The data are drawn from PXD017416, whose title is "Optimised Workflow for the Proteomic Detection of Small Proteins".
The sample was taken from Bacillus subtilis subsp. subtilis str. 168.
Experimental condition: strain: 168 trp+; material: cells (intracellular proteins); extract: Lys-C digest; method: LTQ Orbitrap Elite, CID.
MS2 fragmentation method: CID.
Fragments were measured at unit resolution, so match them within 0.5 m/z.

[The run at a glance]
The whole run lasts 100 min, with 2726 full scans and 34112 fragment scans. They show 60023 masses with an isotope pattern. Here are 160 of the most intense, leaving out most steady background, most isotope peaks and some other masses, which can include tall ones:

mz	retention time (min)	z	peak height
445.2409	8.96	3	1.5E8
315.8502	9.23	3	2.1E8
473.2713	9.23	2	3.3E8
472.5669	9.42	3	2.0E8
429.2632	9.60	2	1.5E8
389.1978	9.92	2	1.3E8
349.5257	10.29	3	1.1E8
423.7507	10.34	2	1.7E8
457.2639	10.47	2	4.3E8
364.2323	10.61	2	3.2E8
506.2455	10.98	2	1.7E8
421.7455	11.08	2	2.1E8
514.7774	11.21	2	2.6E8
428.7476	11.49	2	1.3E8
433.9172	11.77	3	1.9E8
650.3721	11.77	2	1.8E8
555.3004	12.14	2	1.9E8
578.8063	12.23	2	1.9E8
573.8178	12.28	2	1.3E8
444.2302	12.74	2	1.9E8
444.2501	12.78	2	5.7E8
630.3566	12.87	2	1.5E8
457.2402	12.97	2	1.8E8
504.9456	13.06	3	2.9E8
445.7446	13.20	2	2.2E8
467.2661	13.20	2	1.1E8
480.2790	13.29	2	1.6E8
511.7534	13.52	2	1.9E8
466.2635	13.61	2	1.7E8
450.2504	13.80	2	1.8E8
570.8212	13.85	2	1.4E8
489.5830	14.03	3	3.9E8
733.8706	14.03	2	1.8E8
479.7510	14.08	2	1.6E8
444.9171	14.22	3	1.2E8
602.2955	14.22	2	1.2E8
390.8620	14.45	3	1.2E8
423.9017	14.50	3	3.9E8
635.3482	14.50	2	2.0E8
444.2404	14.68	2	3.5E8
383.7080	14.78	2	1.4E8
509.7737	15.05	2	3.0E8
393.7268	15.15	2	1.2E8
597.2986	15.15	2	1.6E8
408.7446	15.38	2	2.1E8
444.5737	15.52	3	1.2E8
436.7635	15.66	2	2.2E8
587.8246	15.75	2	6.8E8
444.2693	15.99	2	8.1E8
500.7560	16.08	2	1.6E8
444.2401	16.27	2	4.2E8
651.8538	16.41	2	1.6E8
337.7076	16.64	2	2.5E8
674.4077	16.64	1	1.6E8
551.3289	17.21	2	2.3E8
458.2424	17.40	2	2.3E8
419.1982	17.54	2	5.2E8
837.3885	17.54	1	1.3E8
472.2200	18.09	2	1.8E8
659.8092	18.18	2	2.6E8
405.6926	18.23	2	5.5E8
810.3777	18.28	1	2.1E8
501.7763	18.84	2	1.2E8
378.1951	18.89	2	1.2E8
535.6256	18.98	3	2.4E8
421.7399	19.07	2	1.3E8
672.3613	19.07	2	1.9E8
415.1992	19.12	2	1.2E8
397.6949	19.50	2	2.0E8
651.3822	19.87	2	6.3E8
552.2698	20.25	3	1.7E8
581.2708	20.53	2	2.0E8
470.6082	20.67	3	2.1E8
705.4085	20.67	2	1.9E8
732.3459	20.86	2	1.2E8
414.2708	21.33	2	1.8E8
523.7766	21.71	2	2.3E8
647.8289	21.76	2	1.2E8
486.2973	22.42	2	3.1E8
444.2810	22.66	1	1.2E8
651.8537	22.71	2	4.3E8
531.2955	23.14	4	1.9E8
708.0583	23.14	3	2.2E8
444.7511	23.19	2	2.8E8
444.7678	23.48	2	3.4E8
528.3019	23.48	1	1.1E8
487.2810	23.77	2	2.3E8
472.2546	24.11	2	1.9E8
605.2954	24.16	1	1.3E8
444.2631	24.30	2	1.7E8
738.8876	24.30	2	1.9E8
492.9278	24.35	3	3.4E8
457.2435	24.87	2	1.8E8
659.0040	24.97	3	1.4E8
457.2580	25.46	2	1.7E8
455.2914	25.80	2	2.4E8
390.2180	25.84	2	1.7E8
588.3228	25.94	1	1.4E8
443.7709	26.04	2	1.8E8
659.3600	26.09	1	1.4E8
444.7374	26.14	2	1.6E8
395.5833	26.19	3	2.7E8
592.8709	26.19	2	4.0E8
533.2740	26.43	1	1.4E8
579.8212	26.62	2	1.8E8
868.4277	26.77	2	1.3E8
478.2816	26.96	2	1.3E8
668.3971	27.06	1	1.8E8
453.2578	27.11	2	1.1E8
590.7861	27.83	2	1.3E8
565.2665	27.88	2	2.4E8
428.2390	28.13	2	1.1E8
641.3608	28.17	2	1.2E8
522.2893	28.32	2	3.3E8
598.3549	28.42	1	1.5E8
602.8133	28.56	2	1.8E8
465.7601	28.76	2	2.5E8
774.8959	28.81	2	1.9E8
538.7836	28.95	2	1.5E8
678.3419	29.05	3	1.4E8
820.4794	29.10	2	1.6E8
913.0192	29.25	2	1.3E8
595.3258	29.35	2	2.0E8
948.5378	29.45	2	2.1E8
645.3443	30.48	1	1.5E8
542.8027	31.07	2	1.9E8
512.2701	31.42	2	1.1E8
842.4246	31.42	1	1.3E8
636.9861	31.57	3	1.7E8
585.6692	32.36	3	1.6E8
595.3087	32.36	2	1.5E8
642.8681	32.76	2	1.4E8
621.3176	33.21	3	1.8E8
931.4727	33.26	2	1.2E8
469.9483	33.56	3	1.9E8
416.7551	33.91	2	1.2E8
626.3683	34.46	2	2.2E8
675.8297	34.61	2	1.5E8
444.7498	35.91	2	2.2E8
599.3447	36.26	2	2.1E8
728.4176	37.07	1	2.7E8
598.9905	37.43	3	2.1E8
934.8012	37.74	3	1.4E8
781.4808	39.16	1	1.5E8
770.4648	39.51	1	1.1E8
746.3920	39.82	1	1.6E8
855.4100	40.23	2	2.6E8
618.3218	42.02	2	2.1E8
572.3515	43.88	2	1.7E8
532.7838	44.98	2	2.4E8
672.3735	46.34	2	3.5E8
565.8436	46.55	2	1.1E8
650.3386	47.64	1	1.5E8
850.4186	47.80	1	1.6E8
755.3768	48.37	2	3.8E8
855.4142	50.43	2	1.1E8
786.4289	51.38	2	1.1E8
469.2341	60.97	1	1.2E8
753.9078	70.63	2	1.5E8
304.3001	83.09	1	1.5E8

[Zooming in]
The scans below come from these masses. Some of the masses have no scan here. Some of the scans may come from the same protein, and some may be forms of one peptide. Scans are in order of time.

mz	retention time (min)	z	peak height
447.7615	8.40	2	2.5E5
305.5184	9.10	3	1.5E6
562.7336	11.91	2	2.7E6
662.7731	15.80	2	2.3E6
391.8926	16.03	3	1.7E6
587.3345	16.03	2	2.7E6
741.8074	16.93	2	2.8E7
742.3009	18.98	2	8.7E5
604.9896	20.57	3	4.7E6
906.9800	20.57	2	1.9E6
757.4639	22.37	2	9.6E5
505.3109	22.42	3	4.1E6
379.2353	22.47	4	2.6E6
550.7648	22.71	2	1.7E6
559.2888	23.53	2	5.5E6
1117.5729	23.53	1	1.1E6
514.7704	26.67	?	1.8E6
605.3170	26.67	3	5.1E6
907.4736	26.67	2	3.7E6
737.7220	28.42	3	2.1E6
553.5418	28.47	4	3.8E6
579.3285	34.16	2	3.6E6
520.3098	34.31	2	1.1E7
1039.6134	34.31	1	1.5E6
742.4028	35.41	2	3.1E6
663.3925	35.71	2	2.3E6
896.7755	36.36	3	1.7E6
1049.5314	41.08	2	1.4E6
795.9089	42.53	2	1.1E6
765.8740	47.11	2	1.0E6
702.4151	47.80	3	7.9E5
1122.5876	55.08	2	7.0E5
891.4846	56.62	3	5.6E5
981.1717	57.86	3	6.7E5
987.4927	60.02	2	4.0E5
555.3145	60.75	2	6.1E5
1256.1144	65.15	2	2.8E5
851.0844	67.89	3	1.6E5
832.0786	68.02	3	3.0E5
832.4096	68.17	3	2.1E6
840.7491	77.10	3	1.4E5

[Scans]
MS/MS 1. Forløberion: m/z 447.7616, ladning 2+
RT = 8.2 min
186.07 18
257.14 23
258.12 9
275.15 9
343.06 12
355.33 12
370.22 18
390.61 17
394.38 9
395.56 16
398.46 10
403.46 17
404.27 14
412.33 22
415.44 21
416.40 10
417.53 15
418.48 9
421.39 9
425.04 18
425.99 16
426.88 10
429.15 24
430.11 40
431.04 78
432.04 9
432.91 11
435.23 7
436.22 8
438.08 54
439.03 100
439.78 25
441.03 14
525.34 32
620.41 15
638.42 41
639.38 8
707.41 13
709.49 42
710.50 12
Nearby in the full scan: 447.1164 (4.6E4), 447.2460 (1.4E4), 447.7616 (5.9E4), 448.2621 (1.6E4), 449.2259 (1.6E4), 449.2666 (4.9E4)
Possible peptides:
1) NAALIHQK (near certain, 99%)
Peak assignments:
p-H2O²⁺ 439.03
y6 709.49
y5 638.42
y4 525.34
b3 257.14
y3 412.33
b4 370.22
b2 186.07
b6 620.41
y6²⁺ 355.33
y6 iso1 710.50
y2 275.15
y5 iso1 639.38

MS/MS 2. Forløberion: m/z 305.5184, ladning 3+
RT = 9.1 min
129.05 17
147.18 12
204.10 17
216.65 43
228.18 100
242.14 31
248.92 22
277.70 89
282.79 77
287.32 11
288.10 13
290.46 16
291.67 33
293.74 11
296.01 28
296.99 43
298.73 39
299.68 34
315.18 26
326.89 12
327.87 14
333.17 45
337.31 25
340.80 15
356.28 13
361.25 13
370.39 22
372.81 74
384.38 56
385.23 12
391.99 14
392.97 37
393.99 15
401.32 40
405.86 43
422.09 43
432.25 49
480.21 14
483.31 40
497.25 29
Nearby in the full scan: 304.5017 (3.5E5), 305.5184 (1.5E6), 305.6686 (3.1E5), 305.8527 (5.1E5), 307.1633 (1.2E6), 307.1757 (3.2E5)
Possible peptides:
1) VKALADAAR (toss-up, 40%)
2) IQQLERK (long shot, 15%)
The evidence is split between these peptides.
Peak assignments (first sequence):
b2 228.18
y4 432.25
y4²⁺ 216.65
b5 483.31
b5²⁺ 242.14

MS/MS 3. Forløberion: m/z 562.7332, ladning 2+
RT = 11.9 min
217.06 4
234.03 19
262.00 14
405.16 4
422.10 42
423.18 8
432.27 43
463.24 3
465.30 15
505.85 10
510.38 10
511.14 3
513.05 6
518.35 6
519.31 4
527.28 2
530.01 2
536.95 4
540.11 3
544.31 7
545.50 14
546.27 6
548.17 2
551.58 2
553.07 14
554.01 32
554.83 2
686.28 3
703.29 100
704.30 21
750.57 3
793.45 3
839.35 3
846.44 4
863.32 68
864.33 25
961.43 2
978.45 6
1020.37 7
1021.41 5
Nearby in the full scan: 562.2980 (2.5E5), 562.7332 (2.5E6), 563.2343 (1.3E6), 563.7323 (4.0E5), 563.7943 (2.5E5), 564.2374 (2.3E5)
Possible peptides:
1) NFC(cam)PNC(cam)GQK (near certain, 99%)
Peak assignments:
y6 703.29
y7 863.32
y7²⁺ 432.27
b3 422.10
p-H2O²⁺ 554.01
y7 iso1 864.33
y6 iso1 704.30
a2 234.03
b2 262.00
y8²⁺ 505.85
b3 iso1 423.18
b8 978.45
b3-NH3 405.16
y6-NH3 686.28
b8-NH3 961.43

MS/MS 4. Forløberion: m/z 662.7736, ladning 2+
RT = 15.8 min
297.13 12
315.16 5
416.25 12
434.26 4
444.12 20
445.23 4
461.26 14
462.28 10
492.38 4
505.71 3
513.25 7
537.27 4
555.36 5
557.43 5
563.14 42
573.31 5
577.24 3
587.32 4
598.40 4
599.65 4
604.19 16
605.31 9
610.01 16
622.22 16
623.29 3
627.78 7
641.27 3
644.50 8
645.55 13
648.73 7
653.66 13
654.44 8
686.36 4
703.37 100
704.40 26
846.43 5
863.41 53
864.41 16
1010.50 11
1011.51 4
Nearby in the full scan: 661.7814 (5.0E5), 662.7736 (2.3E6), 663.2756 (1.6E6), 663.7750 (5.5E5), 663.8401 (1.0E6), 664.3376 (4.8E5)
Compared with scan 3, this peptide measures about 200.08 Da heavier. Recurring here: scan 3's y6, y7 and y8²⁺. Shifted by that mass: scan 3's b2 to 462.28 (b4 here), b3 to 622.22 (b5 here).
Possible peptides:
1) EANFC(cam)PNC(cam)GQK (near certain, 99%)
Peak assignments:
y6 703.37
y7 863.41
y9²⁺ 563.14
y6 iso1 704.40
b4-H2O 444.12
b5 622.22
y7 iso1 864.41
b5-H2O 604.19
p-H2O²⁺ 653.66
b3-H2O 297.13
y8 1010.50
b4 462.28
b3 315.16
y7-NH3 846.43
y6-NH3 686.36
y10²⁺ 598.40
y4 492.38
y8 iso1 1011.51
a4 434.26
b5 iso1 623.29
y8²⁺ 505.71

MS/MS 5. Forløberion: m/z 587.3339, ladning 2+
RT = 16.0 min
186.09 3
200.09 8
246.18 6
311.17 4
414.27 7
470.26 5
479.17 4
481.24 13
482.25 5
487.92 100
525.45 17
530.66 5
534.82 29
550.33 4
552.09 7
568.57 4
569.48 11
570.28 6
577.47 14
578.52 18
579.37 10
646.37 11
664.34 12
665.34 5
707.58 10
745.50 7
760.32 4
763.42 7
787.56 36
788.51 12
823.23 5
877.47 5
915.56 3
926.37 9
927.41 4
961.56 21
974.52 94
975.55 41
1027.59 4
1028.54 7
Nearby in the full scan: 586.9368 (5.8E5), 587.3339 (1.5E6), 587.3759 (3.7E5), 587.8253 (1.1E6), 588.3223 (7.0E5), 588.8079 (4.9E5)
Possible peptides:
1) AKPNVSYPGLK (near certain, 99%)
Peak assignments:
y9²⁺ 487.92
y9 974.52
y9 iso1 975.55
p-H2O²⁺ 578.52
y5 577.47
y6 664.34
y6-H2O 646.37
b2 200.09
y7 763.42
y4 414.27
y7-H2O 745.50
y8 877.47
y6 iso1 665.34
b10 1027.59
b7 760.32

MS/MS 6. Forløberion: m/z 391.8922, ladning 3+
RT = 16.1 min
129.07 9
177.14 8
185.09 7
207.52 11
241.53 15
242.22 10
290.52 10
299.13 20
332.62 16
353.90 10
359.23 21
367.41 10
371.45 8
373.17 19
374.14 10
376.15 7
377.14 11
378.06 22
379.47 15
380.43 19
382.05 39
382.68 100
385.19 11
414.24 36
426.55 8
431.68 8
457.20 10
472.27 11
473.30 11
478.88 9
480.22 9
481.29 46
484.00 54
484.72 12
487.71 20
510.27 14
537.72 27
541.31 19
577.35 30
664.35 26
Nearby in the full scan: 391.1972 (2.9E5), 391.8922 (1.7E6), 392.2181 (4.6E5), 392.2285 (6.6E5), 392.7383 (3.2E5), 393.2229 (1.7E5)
Same neutral mass as scan 5, at another charge and at about the same time. The peaks in common include that scan's y4, y5, y6 and y9²⁺.
Possible peptides:
1) AKPNVSYPGLK (near certain, 99%)
Peak assignments:
y7²⁺ 382.68
y4 414.24
y5 577.35
y6 664.35
y9²⁺ 487.71
b6²⁺ or y3-H2O 299.13
y6²⁺ 332.62
b5 510.27
y2-H2O 242.22
y1-H2O 129.07

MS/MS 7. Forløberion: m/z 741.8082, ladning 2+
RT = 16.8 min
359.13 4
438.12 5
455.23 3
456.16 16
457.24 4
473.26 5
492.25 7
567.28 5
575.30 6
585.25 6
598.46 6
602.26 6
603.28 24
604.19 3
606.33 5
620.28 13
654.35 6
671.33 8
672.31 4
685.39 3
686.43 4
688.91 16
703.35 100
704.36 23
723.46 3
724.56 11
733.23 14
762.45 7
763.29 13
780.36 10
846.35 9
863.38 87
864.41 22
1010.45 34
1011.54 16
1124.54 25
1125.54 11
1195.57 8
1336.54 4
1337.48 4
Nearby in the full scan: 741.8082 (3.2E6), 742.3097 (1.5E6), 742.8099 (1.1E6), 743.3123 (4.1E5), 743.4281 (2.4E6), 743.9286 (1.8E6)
Compared with scan 4, this peptide measures about 158.07 Da heavier. Shared peaks include that scan's y4, y6, y7, y8 and y10²⁺. Moved by the same mass: scan 4's b3 to 473.26 (b5 here), b4 to 620.28 (b6 here), b5 to 780.36 (b7 here).
Possible peptides:
1) TGEANFC(cam)PNC(cam)GQK (near certain, 99%)
Peak assignments:
y6 703.35
y7 863.38
y8 1010.45
y9 1124.54
b6-NH3 603.28
y6 iso1 704.36
y7 iso1 864.41
y8 iso1 1011.54
b5-NH3 456.16
b6 620.28
b7-NH3 763.29
y9 iso1 1125.54
b7 780.36
y7-NH3 846.35
y10 1195.57
b7-H2O 762.45
y4 492.25
y10²⁺ 598.46
b6-H2O 602.26
y5 606.33
b5 473.26
y6-NH3 686.43
b4 359.13
b5-NH3 iso1 457.24
b12 1336.54
y6-H2O 685.39
b5-H2O 455.23
b6-NH3 iso1 604.19

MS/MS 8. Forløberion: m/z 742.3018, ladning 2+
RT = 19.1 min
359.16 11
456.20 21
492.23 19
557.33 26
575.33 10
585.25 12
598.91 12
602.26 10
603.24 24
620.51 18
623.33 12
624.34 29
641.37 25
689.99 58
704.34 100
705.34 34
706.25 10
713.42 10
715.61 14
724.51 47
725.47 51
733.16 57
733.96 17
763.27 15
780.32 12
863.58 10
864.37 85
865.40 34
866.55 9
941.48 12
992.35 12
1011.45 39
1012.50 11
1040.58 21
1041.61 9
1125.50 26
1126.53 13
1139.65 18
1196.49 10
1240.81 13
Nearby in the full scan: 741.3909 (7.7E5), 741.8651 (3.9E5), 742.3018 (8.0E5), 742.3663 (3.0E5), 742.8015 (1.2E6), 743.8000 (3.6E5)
Compared with scan 7, the neutral mass is about 0.99 Da heavier. The peaks in common include scan 7's b4, b7, y4 and y10²⁺.
Possible peptides:
1) TGEANFC(cam)PN(deam)C(cam)GQK (very likely, 95%)
Peak assignments:
y6 704.34
y7 864.37
p-H2O²⁺ 733.16
y8 1011.45
y6 iso1 705.34
y7 iso1 865.40
y9 1125.50
b6-NH3 603.24
b5-NH3 456.20
y4 492.23
b7-NH3 763.27
y9 iso1 1126.53
y10²⁺ 598.91
b9 992.35
b7 780.32
y8 iso1 1012.50
b4 359.16
y10 1196.49
b6-H2O 602.26

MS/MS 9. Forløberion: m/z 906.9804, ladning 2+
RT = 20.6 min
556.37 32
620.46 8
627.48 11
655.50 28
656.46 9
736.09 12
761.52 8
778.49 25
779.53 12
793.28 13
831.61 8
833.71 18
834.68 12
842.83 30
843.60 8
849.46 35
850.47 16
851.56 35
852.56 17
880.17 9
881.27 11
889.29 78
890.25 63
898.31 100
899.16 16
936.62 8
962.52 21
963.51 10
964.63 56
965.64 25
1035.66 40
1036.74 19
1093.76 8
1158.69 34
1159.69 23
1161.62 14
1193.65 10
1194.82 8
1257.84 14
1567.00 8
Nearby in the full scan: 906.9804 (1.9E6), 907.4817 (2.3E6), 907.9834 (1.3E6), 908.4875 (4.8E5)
Possible peptides:
1) EVNGRVPVIAGTGSNNTK (near certain, 99%)
Peak assignments:
p-H2O²⁺ 898.31
b9 964.63
b10 1035.66
b8 851.56
y9 849.46
y12 1158.69
b5 556.37
y17²⁺ 842.83
b6 655.50
y8 778.49
b9 iso1 965.64
y12 iso1 1159.69
y10 962.52
b10 iso1 1036.74
b8 iso1 852.56
y9 iso1 850.47
y13 1257.84
y16²⁺ 793.28
y8 iso1 779.53
y15²⁺ 736.09
a6 627.48
y10 iso1 963.51
b12 1193.65
b6 iso1 656.46
y16-H2O 1567.00
b12 iso1 1194.82
a9 936.62
y8-NH3 761.52
y6 620.46

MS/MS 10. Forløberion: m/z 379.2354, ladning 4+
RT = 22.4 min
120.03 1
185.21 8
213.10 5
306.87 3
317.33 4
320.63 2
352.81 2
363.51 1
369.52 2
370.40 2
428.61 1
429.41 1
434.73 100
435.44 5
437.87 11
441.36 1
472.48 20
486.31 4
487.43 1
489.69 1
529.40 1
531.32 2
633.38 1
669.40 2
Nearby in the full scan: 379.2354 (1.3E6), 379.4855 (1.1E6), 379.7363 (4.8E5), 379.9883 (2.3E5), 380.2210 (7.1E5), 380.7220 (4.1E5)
Possible peptides:
1) VIARTVLGAFGGKPK (near certain, 99%)
Peak assignments:
y13³⁺ 434.73
y14³⁺ 472.48
y9²⁺ 437.87
a2 185.21
b2 213.10
y6²⁺ 317.33
y5 486.31
y5 iso1 487.43

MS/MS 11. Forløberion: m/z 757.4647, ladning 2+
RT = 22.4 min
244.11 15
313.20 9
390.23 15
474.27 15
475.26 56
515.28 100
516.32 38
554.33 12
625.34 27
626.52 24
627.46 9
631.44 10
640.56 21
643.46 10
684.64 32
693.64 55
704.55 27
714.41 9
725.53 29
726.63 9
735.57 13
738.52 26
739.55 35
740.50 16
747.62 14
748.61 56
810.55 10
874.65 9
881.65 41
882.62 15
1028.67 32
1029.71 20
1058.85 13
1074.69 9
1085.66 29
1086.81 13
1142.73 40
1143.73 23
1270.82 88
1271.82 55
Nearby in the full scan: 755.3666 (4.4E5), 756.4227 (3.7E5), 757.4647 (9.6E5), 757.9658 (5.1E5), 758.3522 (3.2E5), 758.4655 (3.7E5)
Possible peptides:
1) VIARTVLGAFGGKPK (near certain, 99%)
Peak assignments:
b13 1270.82
p-H2O²⁺ 748.61
b13 iso1 1271.82
b9 881.65
b12 1142.73
b10 1028.67
b14²⁺ 684.64
a7 725.53
b11 1085.66
y7 704.55
b12 iso1 1143.73
b6 640.56
b10 iso1 1029.71
y2 244.11
b9 iso1 882.62
b11 iso1 1086.81
b7-H2O 735.57
b8 810.55
y11 1074.69
y9 874.65

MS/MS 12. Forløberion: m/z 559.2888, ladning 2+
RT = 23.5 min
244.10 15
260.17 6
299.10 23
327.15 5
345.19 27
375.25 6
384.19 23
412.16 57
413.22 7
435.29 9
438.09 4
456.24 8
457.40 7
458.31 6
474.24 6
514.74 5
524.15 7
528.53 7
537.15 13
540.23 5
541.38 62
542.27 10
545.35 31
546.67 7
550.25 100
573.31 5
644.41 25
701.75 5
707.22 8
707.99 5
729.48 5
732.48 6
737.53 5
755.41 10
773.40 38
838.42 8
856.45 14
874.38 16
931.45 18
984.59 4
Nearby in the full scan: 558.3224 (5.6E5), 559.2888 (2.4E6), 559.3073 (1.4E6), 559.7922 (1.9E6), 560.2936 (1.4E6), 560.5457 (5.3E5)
Possible peptides:
1) ADGTEVSLTPK (near certain, 99%)
Peak assignments:
p-H2O²⁺ 550.25
y7 773.40
y5 545.35
y3 or b4 345.19
y6 644.41
y9 931.45
b9 or y8 874.38
b3 or y2 244.10
y8-H2O or b9-H2O 856.45
y7-H2O or b8-H2O 755.41
b5-H2O 456.24
y4 458.31
b5 474.24
b6 573.31
y10-H2O²⁺ 514.74

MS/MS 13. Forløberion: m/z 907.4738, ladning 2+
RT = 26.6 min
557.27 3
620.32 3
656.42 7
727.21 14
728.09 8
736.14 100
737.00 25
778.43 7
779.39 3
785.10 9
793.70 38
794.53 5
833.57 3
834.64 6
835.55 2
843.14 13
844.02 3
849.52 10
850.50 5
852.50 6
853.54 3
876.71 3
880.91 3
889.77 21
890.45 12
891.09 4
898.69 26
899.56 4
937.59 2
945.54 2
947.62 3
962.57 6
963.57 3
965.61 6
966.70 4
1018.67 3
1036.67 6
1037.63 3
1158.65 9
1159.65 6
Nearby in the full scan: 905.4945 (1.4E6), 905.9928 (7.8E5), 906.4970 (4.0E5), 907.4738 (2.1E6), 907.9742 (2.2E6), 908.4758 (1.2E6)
Compared with scan 9, this peptide measures about 0.99 Da heavier. Shared peaks include scan 9's y6, y8, y9, y10, y12, y15²⁺, y16²⁺ and y17²⁺.
Possible peptides:
1) EVN(deam)GRVPVIAGTGSNNTK (very likely, 90%)
Peak assignments:
y15²⁺ 736.14
y16²⁺ 793.70
p-H2O²⁺ 898.69
y15-H2O²⁺ or b15²⁺ 727.21
y17²⁺ 843.14
y9 849.52
y12 1158.65
y8 778.43
b6 656.42
y12 iso1 1159.65
b10 1036.67
b9 965.61
b8 852.50
y10 962.57
y9 iso1 850.50
b9 iso1 966.70
y6 620.32
b10-H2O 1018.67
b9-H2O 947.62
b5 557.27
b8 iso1 853.54
y10 iso1 963.57
b10 iso1 1037.63
y8 iso1 779.39
a9 937.59
y10-NH3 945.54

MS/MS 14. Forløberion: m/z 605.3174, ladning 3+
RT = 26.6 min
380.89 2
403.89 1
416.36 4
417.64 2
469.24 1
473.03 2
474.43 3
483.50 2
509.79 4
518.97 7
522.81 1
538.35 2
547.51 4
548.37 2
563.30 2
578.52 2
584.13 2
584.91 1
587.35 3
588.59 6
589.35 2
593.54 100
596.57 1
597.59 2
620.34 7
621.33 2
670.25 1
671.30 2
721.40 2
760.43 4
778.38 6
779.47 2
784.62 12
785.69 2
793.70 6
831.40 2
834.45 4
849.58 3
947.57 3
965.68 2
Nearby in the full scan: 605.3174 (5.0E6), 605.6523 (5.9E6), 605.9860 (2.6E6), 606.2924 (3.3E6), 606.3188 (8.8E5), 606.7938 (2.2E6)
The same neutral mass as scan 13, at another charge and at about the same time. Shared peaks include that scan's y6, y8, y9 and y16²⁺.
Possible peptides:
1) EVN(deam)GRVPVIAGTGSNNTK (likely, 70%)
Peak assignments:
y6 620.34
b10²⁺ 518.97
y8 778.38
y16²⁺ 793.70
b11²⁺ 547.51
y8-H2O 760.43
b9-H2O 947.57
y9 849.58
y5 563.30
b9²⁺ 483.50
y9-H2O 831.40
y8 iso1 779.47
y6 iso1 621.33

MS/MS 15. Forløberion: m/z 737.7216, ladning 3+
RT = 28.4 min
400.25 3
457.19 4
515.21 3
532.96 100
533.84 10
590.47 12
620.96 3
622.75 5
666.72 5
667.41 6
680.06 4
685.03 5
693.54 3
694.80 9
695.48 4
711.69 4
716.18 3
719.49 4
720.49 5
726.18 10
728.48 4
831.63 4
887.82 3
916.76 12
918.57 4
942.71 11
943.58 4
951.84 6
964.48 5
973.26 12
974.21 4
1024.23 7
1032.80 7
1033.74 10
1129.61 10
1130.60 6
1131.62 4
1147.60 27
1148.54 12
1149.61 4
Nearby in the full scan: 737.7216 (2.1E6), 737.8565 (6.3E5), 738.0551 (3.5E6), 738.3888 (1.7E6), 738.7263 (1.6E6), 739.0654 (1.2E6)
Possible peptides:
1) EHLGLPNRDDVREGVITYK (near certain, 99%)
Peak assignments:
y9²⁺ 532.96
b10 1147.60
y17²⁺ 973.26
y10²⁺ 590.47
b10 iso1 1148.54
y16²⁺ 916.76
b17-H2O²⁺ 942.71
b10-H2O 1129.61
y12²⁺ 726.18
y18³⁺ 694.80
b10-H2O iso1 1130.60
y14²⁺ 831.63

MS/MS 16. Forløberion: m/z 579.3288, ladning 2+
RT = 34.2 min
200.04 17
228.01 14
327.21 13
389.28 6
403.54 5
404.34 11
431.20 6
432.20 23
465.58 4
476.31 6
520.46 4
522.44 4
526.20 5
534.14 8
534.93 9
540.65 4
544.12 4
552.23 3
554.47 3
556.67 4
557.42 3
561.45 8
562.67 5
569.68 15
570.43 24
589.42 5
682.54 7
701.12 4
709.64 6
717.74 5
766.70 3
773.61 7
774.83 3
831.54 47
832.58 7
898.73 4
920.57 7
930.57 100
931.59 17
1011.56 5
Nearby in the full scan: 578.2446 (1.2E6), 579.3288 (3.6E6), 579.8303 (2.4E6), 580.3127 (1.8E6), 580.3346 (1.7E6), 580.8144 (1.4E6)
Possible peptides:
1) NIVNQLSELK (near certain, 99%)
Peak assignments:
y8 930.57
y7 831.54
p-H2O²⁺ 570.43
y8 iso1 931.59
a2 200.04
b2 228.01
b3 327.21
y7 iso1 832.58
b6 682.54
y4 476.31
y3 389.28
y5 589.42
b9 1011.56
y9²⁺ 522.44
b5-NH3 552.23

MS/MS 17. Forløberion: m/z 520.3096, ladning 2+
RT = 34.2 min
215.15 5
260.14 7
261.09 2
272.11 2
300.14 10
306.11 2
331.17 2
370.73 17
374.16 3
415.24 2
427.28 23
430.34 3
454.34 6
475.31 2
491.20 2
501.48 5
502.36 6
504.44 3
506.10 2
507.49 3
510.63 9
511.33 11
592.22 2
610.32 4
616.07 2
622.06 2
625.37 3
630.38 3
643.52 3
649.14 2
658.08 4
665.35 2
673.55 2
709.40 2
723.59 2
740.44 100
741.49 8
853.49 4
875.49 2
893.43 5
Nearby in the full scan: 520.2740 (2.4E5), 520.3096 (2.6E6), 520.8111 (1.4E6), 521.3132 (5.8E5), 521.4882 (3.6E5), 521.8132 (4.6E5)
Possible peptides:
1) ADIPNVVAIK (near certain, 99%)
Peak assignments:
y7 740.44
y8²⁺ 427.28
y7²⁺ 370.73
b3 300.14
y7 iso1 741.49
y2 260.14
b9 893.43
b6 610.32
y8 853.49
y6 643.52
y6-H2O 625.37
y4 430.34
b6-H2O 592.22
y3 331.17
b9-H2O 875.49
b7 709.40
a3 272.11

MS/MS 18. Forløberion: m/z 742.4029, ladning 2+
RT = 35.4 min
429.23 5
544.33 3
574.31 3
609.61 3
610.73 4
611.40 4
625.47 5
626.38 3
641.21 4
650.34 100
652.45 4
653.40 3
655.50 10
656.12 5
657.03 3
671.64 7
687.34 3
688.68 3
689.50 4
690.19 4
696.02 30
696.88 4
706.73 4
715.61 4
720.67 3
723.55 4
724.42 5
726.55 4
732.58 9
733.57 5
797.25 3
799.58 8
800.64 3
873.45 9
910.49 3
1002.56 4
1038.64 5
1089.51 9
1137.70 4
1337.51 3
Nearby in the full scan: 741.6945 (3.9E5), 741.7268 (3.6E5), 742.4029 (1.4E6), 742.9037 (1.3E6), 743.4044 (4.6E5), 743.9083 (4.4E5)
Possible peptides:
1) ALPISEGELQVAEK (near certain, 99%)
Peak assignments:
y12²⁺ or b7-H2O 650.34
y10 1089.51
y8 873.45
y7-NH3 799.58
y4-NH3 429.23
b10 1038.64
b6 611.40
y9 1002.56
b11 1137.70
y5 574.31
y6 687.34
y7-NH3 iso1 800.64
b9 910.49
b8 797.25
b13 1337.51

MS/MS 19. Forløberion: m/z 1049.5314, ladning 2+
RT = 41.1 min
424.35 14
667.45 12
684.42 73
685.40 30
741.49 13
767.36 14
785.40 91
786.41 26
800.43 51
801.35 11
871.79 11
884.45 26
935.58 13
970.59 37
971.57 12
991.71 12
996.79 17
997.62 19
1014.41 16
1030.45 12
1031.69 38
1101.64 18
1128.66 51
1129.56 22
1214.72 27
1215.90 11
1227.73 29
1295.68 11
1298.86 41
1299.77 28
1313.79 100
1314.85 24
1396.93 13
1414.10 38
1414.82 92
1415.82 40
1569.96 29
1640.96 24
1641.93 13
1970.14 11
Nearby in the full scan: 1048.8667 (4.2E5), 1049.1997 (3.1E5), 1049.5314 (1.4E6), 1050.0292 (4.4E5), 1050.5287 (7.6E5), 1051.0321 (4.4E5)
Possible peptides:
1) KAEEAGVDAVMLVTPYYNK (near certain, 99%)
Peak assignments:
b13 1313.79
b14 1414.82
y6 785.40
y5 684.42
b8 800.43
y9 1128.66
y11 1298.86
b14 iso1 1415.82
b10 970.59
b7 685.40
y10 1227.73
y14 1569.96
y11 iso1 1299.77
b12 1214.72
y7 884.45
y6 iso1 786.41
y15 1640.96
b13 iso1 1314.85
y9 iso1 1129.56
y8 997.62
b11 1101.64
y3 424.35
y15 iso1 1641.93
b10 iso1 971.57
b7-H2O or y5-NH3 667.45
y18 1970.14
b13-H2O 1295.68
b8 iso1 801.35
b12 iso1 1215.90

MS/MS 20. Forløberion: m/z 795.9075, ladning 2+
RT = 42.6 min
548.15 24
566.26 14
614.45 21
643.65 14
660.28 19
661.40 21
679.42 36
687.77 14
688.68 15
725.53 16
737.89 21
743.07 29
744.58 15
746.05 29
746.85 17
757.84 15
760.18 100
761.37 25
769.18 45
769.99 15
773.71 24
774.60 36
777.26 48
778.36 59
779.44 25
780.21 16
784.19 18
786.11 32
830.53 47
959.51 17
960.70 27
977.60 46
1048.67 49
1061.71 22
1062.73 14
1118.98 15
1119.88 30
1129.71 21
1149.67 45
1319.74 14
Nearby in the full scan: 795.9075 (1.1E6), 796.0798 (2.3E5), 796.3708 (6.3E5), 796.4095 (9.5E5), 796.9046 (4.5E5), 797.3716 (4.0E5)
Possible peptides:
1) VNDLTAFNQLADAAK (very likely, 90%)
Peak assignments:
y10 1048.67
y8 830.53
y9 977.60
y11 1149.67
b6 614.45

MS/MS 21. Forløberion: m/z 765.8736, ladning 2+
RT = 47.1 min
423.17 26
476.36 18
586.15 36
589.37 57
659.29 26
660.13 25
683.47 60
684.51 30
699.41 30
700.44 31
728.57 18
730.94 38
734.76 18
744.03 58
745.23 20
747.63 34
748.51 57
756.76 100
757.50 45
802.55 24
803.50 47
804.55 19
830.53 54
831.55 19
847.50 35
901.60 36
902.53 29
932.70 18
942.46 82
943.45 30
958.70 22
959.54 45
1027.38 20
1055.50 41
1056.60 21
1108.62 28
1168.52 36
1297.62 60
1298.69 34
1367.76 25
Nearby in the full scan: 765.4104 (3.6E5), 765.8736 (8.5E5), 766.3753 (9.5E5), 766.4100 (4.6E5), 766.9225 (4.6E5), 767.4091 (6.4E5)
Possible peptides:
1) (+26)-HGSDYLQDLLESK (very likely, 85%)
Peak assignments:
p-H2O²⁺ 756.76
b8 942.46
b11 1297.62
y5 589.37
b9 1055.50
b10 1168.52
b5 586.15
b11 iso1 1298.69
b6 699.41
b8 iso1 943.45
y9 1108.62
b4 423.17
y12 1367.76
b9 iso1 1056.60
y4 476.36

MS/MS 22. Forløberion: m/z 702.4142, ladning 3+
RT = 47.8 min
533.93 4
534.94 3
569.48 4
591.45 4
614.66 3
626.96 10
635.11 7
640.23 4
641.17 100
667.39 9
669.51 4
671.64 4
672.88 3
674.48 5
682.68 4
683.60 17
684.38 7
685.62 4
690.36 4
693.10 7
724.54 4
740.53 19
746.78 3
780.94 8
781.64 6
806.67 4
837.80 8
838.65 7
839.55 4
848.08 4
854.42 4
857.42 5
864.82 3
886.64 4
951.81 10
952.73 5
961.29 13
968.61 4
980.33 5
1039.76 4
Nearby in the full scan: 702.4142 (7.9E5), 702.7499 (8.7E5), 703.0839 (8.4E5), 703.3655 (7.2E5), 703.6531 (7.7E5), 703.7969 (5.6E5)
Possible peptides:
1) LAPETTIRLAADIPNVVAIK (near certain, 99%)
Peak assignments:
y18³⁺ 641.17
y7 740.53
b13²⁺ 683.60
y18²⁺ 961.29
b12²⁺ 626.96
b10²⁺ 533.93
y10 1039.76
y16²⁺ 848.08
b11²⁺ 569.48
y9 968.61

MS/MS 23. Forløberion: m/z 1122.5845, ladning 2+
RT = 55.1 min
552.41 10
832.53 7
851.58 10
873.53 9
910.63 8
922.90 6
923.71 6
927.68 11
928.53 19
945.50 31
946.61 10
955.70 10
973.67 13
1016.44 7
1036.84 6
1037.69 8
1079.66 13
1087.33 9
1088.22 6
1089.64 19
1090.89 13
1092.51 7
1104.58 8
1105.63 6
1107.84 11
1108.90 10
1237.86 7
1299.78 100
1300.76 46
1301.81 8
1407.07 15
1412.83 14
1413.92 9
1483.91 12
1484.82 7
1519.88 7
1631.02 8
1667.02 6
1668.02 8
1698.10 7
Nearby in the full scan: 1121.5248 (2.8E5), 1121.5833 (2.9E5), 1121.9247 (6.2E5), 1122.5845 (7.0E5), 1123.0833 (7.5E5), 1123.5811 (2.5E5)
Possible peptides:
1) NVTWLM(ox)ALPISEGELQVAEK (very likely, 90%)
Peak assignments:
y12 1299.78
y12 iso1 1300.76
b8 945.50
y10 1089.64
b8-NH3 928.53
y13 1412.83
y14 1483.91
b8-H2O 927.68
b8 iso1 946.61
y13 iso1 1413.92
y8 873.53
y15 1631.02
y18²⁺ 1016.44
y14 iso1 1484.82
b7 832.53

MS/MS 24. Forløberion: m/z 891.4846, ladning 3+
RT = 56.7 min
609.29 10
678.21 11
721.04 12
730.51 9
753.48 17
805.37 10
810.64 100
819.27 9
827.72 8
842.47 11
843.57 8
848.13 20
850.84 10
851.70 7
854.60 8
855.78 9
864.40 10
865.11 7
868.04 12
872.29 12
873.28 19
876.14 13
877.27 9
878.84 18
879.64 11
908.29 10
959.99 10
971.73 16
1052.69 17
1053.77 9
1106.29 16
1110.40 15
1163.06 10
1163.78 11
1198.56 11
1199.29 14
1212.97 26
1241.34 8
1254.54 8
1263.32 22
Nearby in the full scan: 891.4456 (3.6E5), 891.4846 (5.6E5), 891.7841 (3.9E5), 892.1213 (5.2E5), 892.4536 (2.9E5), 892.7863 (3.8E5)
Possible peptides:
1) LELRQLPSDASEDFVQILRNVTK with an M+1 precursor (very likely, 85%)
Peak assignments:
y14²⁺ 810.64
b21²⁺ 1212.97
b22²⁺ 1263.32
b9 1052.69
b6 753.48
b19²⁺ 1106.29
y8 or b17²⁺ 971.73
y19³⁺ 721.04
y15²⁺ 868.04
y17²⁺ 959.99
b9 iso1 1053.77
y6 730.51

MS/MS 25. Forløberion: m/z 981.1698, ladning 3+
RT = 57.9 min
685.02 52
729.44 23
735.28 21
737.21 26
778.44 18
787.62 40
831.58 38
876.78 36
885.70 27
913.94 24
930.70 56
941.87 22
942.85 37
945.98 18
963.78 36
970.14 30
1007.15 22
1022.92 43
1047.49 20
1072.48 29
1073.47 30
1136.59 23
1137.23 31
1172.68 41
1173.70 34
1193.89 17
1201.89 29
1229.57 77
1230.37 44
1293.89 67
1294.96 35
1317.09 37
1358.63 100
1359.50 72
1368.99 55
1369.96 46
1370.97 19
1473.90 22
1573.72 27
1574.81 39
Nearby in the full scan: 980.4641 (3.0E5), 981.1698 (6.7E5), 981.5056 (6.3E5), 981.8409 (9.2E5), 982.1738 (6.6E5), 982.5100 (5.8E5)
Possible peptides:
1) VPITEFDRDVWNTPNNIVNQLSELK (very likely, 90%)
Peak assignments:
b11 1358.63
b11 iso1 1359.50
y8 930.70
y12 1368.99
y12²⁺ 685.02
y12 iso1 1369.96
b10 1172.68
b13²⁺ 787.62
y7 831.58
y22²⁺ 1317.09
b10 iso1 1173.70
b9 1073.47
y20²⁺ 1201.89
b13 1573.72
y15²⁺ 885.70
b12²⁺ 737.21
y13²⁺ 735.28
b18-H2O²⁺ or b18-NH3²⁺ 1047.49
b13-H2O²⁺ 778.44

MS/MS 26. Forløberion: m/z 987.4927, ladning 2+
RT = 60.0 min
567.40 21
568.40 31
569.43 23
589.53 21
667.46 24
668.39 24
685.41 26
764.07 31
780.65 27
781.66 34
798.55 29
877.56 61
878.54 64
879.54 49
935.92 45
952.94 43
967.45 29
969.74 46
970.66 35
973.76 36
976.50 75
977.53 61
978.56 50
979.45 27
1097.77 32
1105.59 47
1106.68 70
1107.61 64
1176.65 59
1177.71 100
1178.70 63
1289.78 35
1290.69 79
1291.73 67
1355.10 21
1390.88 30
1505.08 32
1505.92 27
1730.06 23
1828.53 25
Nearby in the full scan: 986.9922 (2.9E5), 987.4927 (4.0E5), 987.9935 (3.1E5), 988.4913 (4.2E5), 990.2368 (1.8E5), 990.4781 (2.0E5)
Possible peptides:
1) Q(deam)EVLDVLAEVC(cam)QDDIVK (toss-up, 60%)
Peak assignments:
y8 976.50
y7 877.56
y10 1176.65
y9 1105.59
y11 1289.78
b10 1097.77
b5-H2O 568.40
b7 798.55
b7-H2O 780.65
b6 685.41
b6-H2O 667.46
y5 589.53

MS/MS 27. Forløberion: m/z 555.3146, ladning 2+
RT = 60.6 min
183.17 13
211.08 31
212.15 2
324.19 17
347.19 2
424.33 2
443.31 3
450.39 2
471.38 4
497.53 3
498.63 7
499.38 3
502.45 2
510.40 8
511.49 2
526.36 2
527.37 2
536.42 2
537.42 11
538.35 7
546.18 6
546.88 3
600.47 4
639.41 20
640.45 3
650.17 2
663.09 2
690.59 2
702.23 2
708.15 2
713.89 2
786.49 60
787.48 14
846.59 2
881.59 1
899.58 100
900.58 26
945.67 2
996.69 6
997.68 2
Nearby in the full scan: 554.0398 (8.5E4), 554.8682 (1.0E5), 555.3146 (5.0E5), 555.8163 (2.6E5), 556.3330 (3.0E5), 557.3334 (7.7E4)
Possible peptides: none found

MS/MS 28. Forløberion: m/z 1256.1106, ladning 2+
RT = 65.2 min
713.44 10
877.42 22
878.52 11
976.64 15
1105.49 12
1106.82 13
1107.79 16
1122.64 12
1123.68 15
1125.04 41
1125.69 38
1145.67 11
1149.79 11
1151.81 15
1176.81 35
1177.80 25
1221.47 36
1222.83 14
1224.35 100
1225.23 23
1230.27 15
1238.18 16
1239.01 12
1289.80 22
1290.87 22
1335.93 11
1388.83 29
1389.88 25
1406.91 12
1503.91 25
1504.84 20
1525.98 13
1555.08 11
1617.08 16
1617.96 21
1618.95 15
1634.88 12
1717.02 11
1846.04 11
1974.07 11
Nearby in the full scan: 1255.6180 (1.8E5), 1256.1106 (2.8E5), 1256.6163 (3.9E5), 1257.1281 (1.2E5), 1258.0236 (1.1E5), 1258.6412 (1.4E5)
Possible peptides:
1) M(ox)DFKQ(deam)EVLDVLAEVC(cam)QDDIVK (long shot, 25%)
2) M(ox)DFKQEVLDVLAEVC(cam)QDDIVK with an M+1 precursor (long shot, 5%)
The extra dalton could be deamidation or an isotope peak.
Peak assignments (first sequence):
y19²⁺ 1125.04
y10 1176.81
y12 1388.83
y13 1503.91
y12 iso1 1389.88
y10 iso1 1177.80
y11 iso1 1290.87
y11 1289.80
y7 or b7-H2O 877.42
b14-NH3 1617.96
y13 iso1 1504.84
y14 or b14-H2O 1617.08
y8 976.64
b9 1123.68
b14-NH3 iso1 1618.95
b10 1222.83
b14 1634.88
b12 1406.91
y17 1974.07
b11 1335.93

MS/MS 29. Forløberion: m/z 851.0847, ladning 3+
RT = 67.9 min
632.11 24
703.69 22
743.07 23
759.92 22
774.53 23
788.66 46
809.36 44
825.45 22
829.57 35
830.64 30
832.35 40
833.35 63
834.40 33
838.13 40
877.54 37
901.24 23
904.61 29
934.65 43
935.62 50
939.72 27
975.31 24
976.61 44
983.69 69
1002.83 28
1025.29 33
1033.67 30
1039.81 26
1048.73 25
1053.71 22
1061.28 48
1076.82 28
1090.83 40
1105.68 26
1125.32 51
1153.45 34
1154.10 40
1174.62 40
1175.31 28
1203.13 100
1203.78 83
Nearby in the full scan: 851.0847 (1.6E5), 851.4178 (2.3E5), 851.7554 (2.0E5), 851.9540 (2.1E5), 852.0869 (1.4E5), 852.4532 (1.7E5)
Possible peptides:
1) M(cam)DFKQEVLDVLAEVC(cam)QDDIVK (long shot, 15%)
2) MD(cam)FKQEVLDVLAEVC(cam)QDDIVK (long shot, 10%)
3) MDFKQE(cam)VLDVLAEVC(cam)QDDIVK (long shot, 5%)
The fragments leave the site open.
Peak assignments (first sequence):
b20²⁺ 1203.13
b7 935.62
b13²⁺ or y20³⁺ 788.66
y14²⁺ 809.36
y8 976.61
b14²⁺ 838.13
y7 877.54
b19²⁺ 1153.45
b17²⁺ 1039.81
y9 1105.68
b8 1048.73
b10²⁺ 632.11

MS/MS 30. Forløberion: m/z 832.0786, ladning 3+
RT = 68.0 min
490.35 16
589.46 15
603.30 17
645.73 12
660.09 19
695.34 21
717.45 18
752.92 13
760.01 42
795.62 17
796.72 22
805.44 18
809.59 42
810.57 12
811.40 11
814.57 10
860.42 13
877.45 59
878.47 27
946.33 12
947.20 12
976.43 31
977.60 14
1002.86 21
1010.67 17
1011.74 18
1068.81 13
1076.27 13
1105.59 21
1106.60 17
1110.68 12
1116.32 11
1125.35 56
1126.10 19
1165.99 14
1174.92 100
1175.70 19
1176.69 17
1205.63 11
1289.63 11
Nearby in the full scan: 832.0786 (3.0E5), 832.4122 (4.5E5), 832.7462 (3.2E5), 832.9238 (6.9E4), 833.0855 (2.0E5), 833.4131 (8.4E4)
Possible peptides:
1) MDFKQEVLDVLAEVC(cam)QDDIVK (near certain, 99%)
Peak assignments:
b20²⁺ 1174.92
y7 877.45
b19²⁺ 1125.35
b14²⁺ 809.59
b13²⁺ 760.01
y8 976.43
y9 1105.59
b11²⁺ 660.09
y6 717.45
b10²⁺ 603.30
y5 589.46
y8 iso1 977.60
b7-H2O or y7-NH3 860.42
b18²⁺ 1068.81
y11²⁺ 645.73
b10 1205.63
y11 1289.63

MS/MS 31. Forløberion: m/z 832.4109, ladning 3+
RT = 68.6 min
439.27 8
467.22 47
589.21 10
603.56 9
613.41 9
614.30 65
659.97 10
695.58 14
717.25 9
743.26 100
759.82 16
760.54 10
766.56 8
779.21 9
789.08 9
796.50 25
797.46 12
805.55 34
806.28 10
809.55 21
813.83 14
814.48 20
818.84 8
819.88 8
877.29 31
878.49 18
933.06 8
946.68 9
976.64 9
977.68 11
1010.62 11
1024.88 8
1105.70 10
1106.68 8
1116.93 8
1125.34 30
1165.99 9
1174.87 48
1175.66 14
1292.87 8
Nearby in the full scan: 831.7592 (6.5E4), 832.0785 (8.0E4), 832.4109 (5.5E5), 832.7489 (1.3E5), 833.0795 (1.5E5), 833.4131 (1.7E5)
Possible peptides:
1) MDFKQEVLDVLAEVC(cam)QDDIVK with an M+1 precursor (very likely, 90%)
Peak assignments:
b20²⁺ 1174.87
y7 877.29
b19²⁺ 1125.34
b13²⁺ 759.82
y5 589.21
b11²⁺ 659.97
y9 1105.70
y6 717.25
b10²⁺ 603.56
y8 976.64
b6 779.21
y7²⁺ 439.27
y9 iso1 1106.68

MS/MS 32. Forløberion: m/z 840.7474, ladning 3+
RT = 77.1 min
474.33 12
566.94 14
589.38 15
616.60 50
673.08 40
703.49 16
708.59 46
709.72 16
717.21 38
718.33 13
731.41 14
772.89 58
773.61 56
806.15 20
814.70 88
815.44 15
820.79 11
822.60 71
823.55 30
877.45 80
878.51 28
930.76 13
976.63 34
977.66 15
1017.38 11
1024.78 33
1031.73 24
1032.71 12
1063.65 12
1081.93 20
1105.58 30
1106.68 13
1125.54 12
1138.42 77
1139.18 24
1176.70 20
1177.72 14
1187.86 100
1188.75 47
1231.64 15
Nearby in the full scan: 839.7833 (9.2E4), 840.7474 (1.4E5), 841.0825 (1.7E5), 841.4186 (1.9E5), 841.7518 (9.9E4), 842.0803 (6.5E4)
Possible peptides: no reliable match

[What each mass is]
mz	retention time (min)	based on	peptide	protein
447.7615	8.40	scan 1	NAALIHQK	dapA
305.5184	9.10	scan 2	VKALADAAR (only a guess)	-
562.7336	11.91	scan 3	NFC(cam)PNC(cam)GQK	ydjI
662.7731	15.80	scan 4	EANFC(cam)PNC(cam)GQK	ydjI
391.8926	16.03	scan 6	AKPNVSYPGLK	thiC
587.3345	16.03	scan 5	AKPNVSYPGLK	thiC
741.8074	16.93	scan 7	TGEANFC(cam)PNC(cam)GQK	ydjI
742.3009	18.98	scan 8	TGEANFC(cam)PN(deam)C(cam)GQK	ydjI
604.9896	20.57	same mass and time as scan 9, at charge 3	EVNGRVPVIAGTGSNNTK	dapA
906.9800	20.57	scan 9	EVNGRVPVIAGTGSNNTK	dapA
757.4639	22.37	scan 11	VIARTVLGAFGGKPK	yqcF
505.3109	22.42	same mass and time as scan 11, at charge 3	VIARTVLGAFGGKPK	yqcF
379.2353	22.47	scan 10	VIARTVLGAFGGKPK	yqcF
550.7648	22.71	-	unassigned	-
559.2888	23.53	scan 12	ADGTEVSLTPK	resD
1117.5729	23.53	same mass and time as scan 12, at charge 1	ADGTEVSLTPK	resD
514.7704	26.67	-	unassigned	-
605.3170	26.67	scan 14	EVN(deam)GRVPVIAGTGSNNTK (uncertain)	dapA, if the peptide is right
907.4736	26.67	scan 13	EVN(deam)GRVPVIAGTGSNNTK	dapA
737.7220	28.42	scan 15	EHLGLPNRDDVREGVITYK	thiC
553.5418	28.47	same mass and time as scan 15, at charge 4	EHLGLPNRDDVREGVITYK	thiC
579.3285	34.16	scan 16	NIVNQLSELK	dltC
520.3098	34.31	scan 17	ADIPNVVAIK	dapA
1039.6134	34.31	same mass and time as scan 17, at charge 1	ADIPNVVAIK	dapA
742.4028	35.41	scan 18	ALPISEGELQVAEK	yqcF
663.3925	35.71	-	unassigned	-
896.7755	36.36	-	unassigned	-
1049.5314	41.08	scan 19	KAEEAGVDAVMLVTPYYNK	dapA
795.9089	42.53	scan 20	VNDLTAFNQLADAAK	rplT
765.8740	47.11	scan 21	(+26)-HGSDYLQDLLESK	yqcF
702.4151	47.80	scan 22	LAPETTIRLAADIPNVVAIK	dapA
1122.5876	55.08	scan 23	NVTWLM(ox)ALPISEGELQVAEK	yqcF
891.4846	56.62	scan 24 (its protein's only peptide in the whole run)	LELRQLPSDASEDFVQILRNVTK with an M+1 precursor	levE (rests on one peptide)
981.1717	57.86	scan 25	VPITEFDRDVWNTPNNIVNQLSELK	dltC
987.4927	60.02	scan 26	Q(deam)EVLDVLAEVC(cam)QDDIVK (uncertain)	dltC, if the peptide is right
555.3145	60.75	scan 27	unassigned	-
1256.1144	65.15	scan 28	M(ox)DFKQ(deam)EVLDVLAEVC(cam)QDDIVK (only a guess)	dltC, if the peptide is right
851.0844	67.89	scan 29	M(cam)DFKQEVLDVLAEVC(cam)QDDIVK (only a guess)	dltC, if the peptide is right
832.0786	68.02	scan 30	MDFKQEVLDVLAEVC(cam)QDDIVK	dltC
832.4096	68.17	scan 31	MDFKQEVLDVLAEVC(cam)QDDIVK with an M+1 precursor	dltC
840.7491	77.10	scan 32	unassigned	-

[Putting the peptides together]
- Scans 1, 9, 13, 17, 19 and 22: 5 peptides of 4-hydroxy-tetrahydrodipicolinate synthase (dapA, Q04796). These scans cover residues 67-84, 92-110, 144-163 and 230-237 of its 290 residues. Scan 14 may belong here too.
- Scans 3, 4, 7 and 8: 3 peptides of Uncharacterized protein YdjI (ydjI, O34789). These scans cover residues 309-321 of its 323 residues.
- Scans 5, 6 and 15: 2 peptides of Phosphomethylpyrimidine synthase (thiC, P45740). These scans cover residues 110-120 and 458-476 of its 590 residues.
- Scans 10, 11, 18, 21 and 23: 4 peptides of Immunity protein YqcF (yqcF, P45941). These scans cover residues 9-23 and 147-179 of its 192 residues.
- Scans 16, 25, 30 and 31: 3 peptides of D-alanyl carrier protein (dltC, P39579). These scans cover residues 1-21 and 54-78 of its 78 residues. Scans 26, 28 and 29 may belong here too.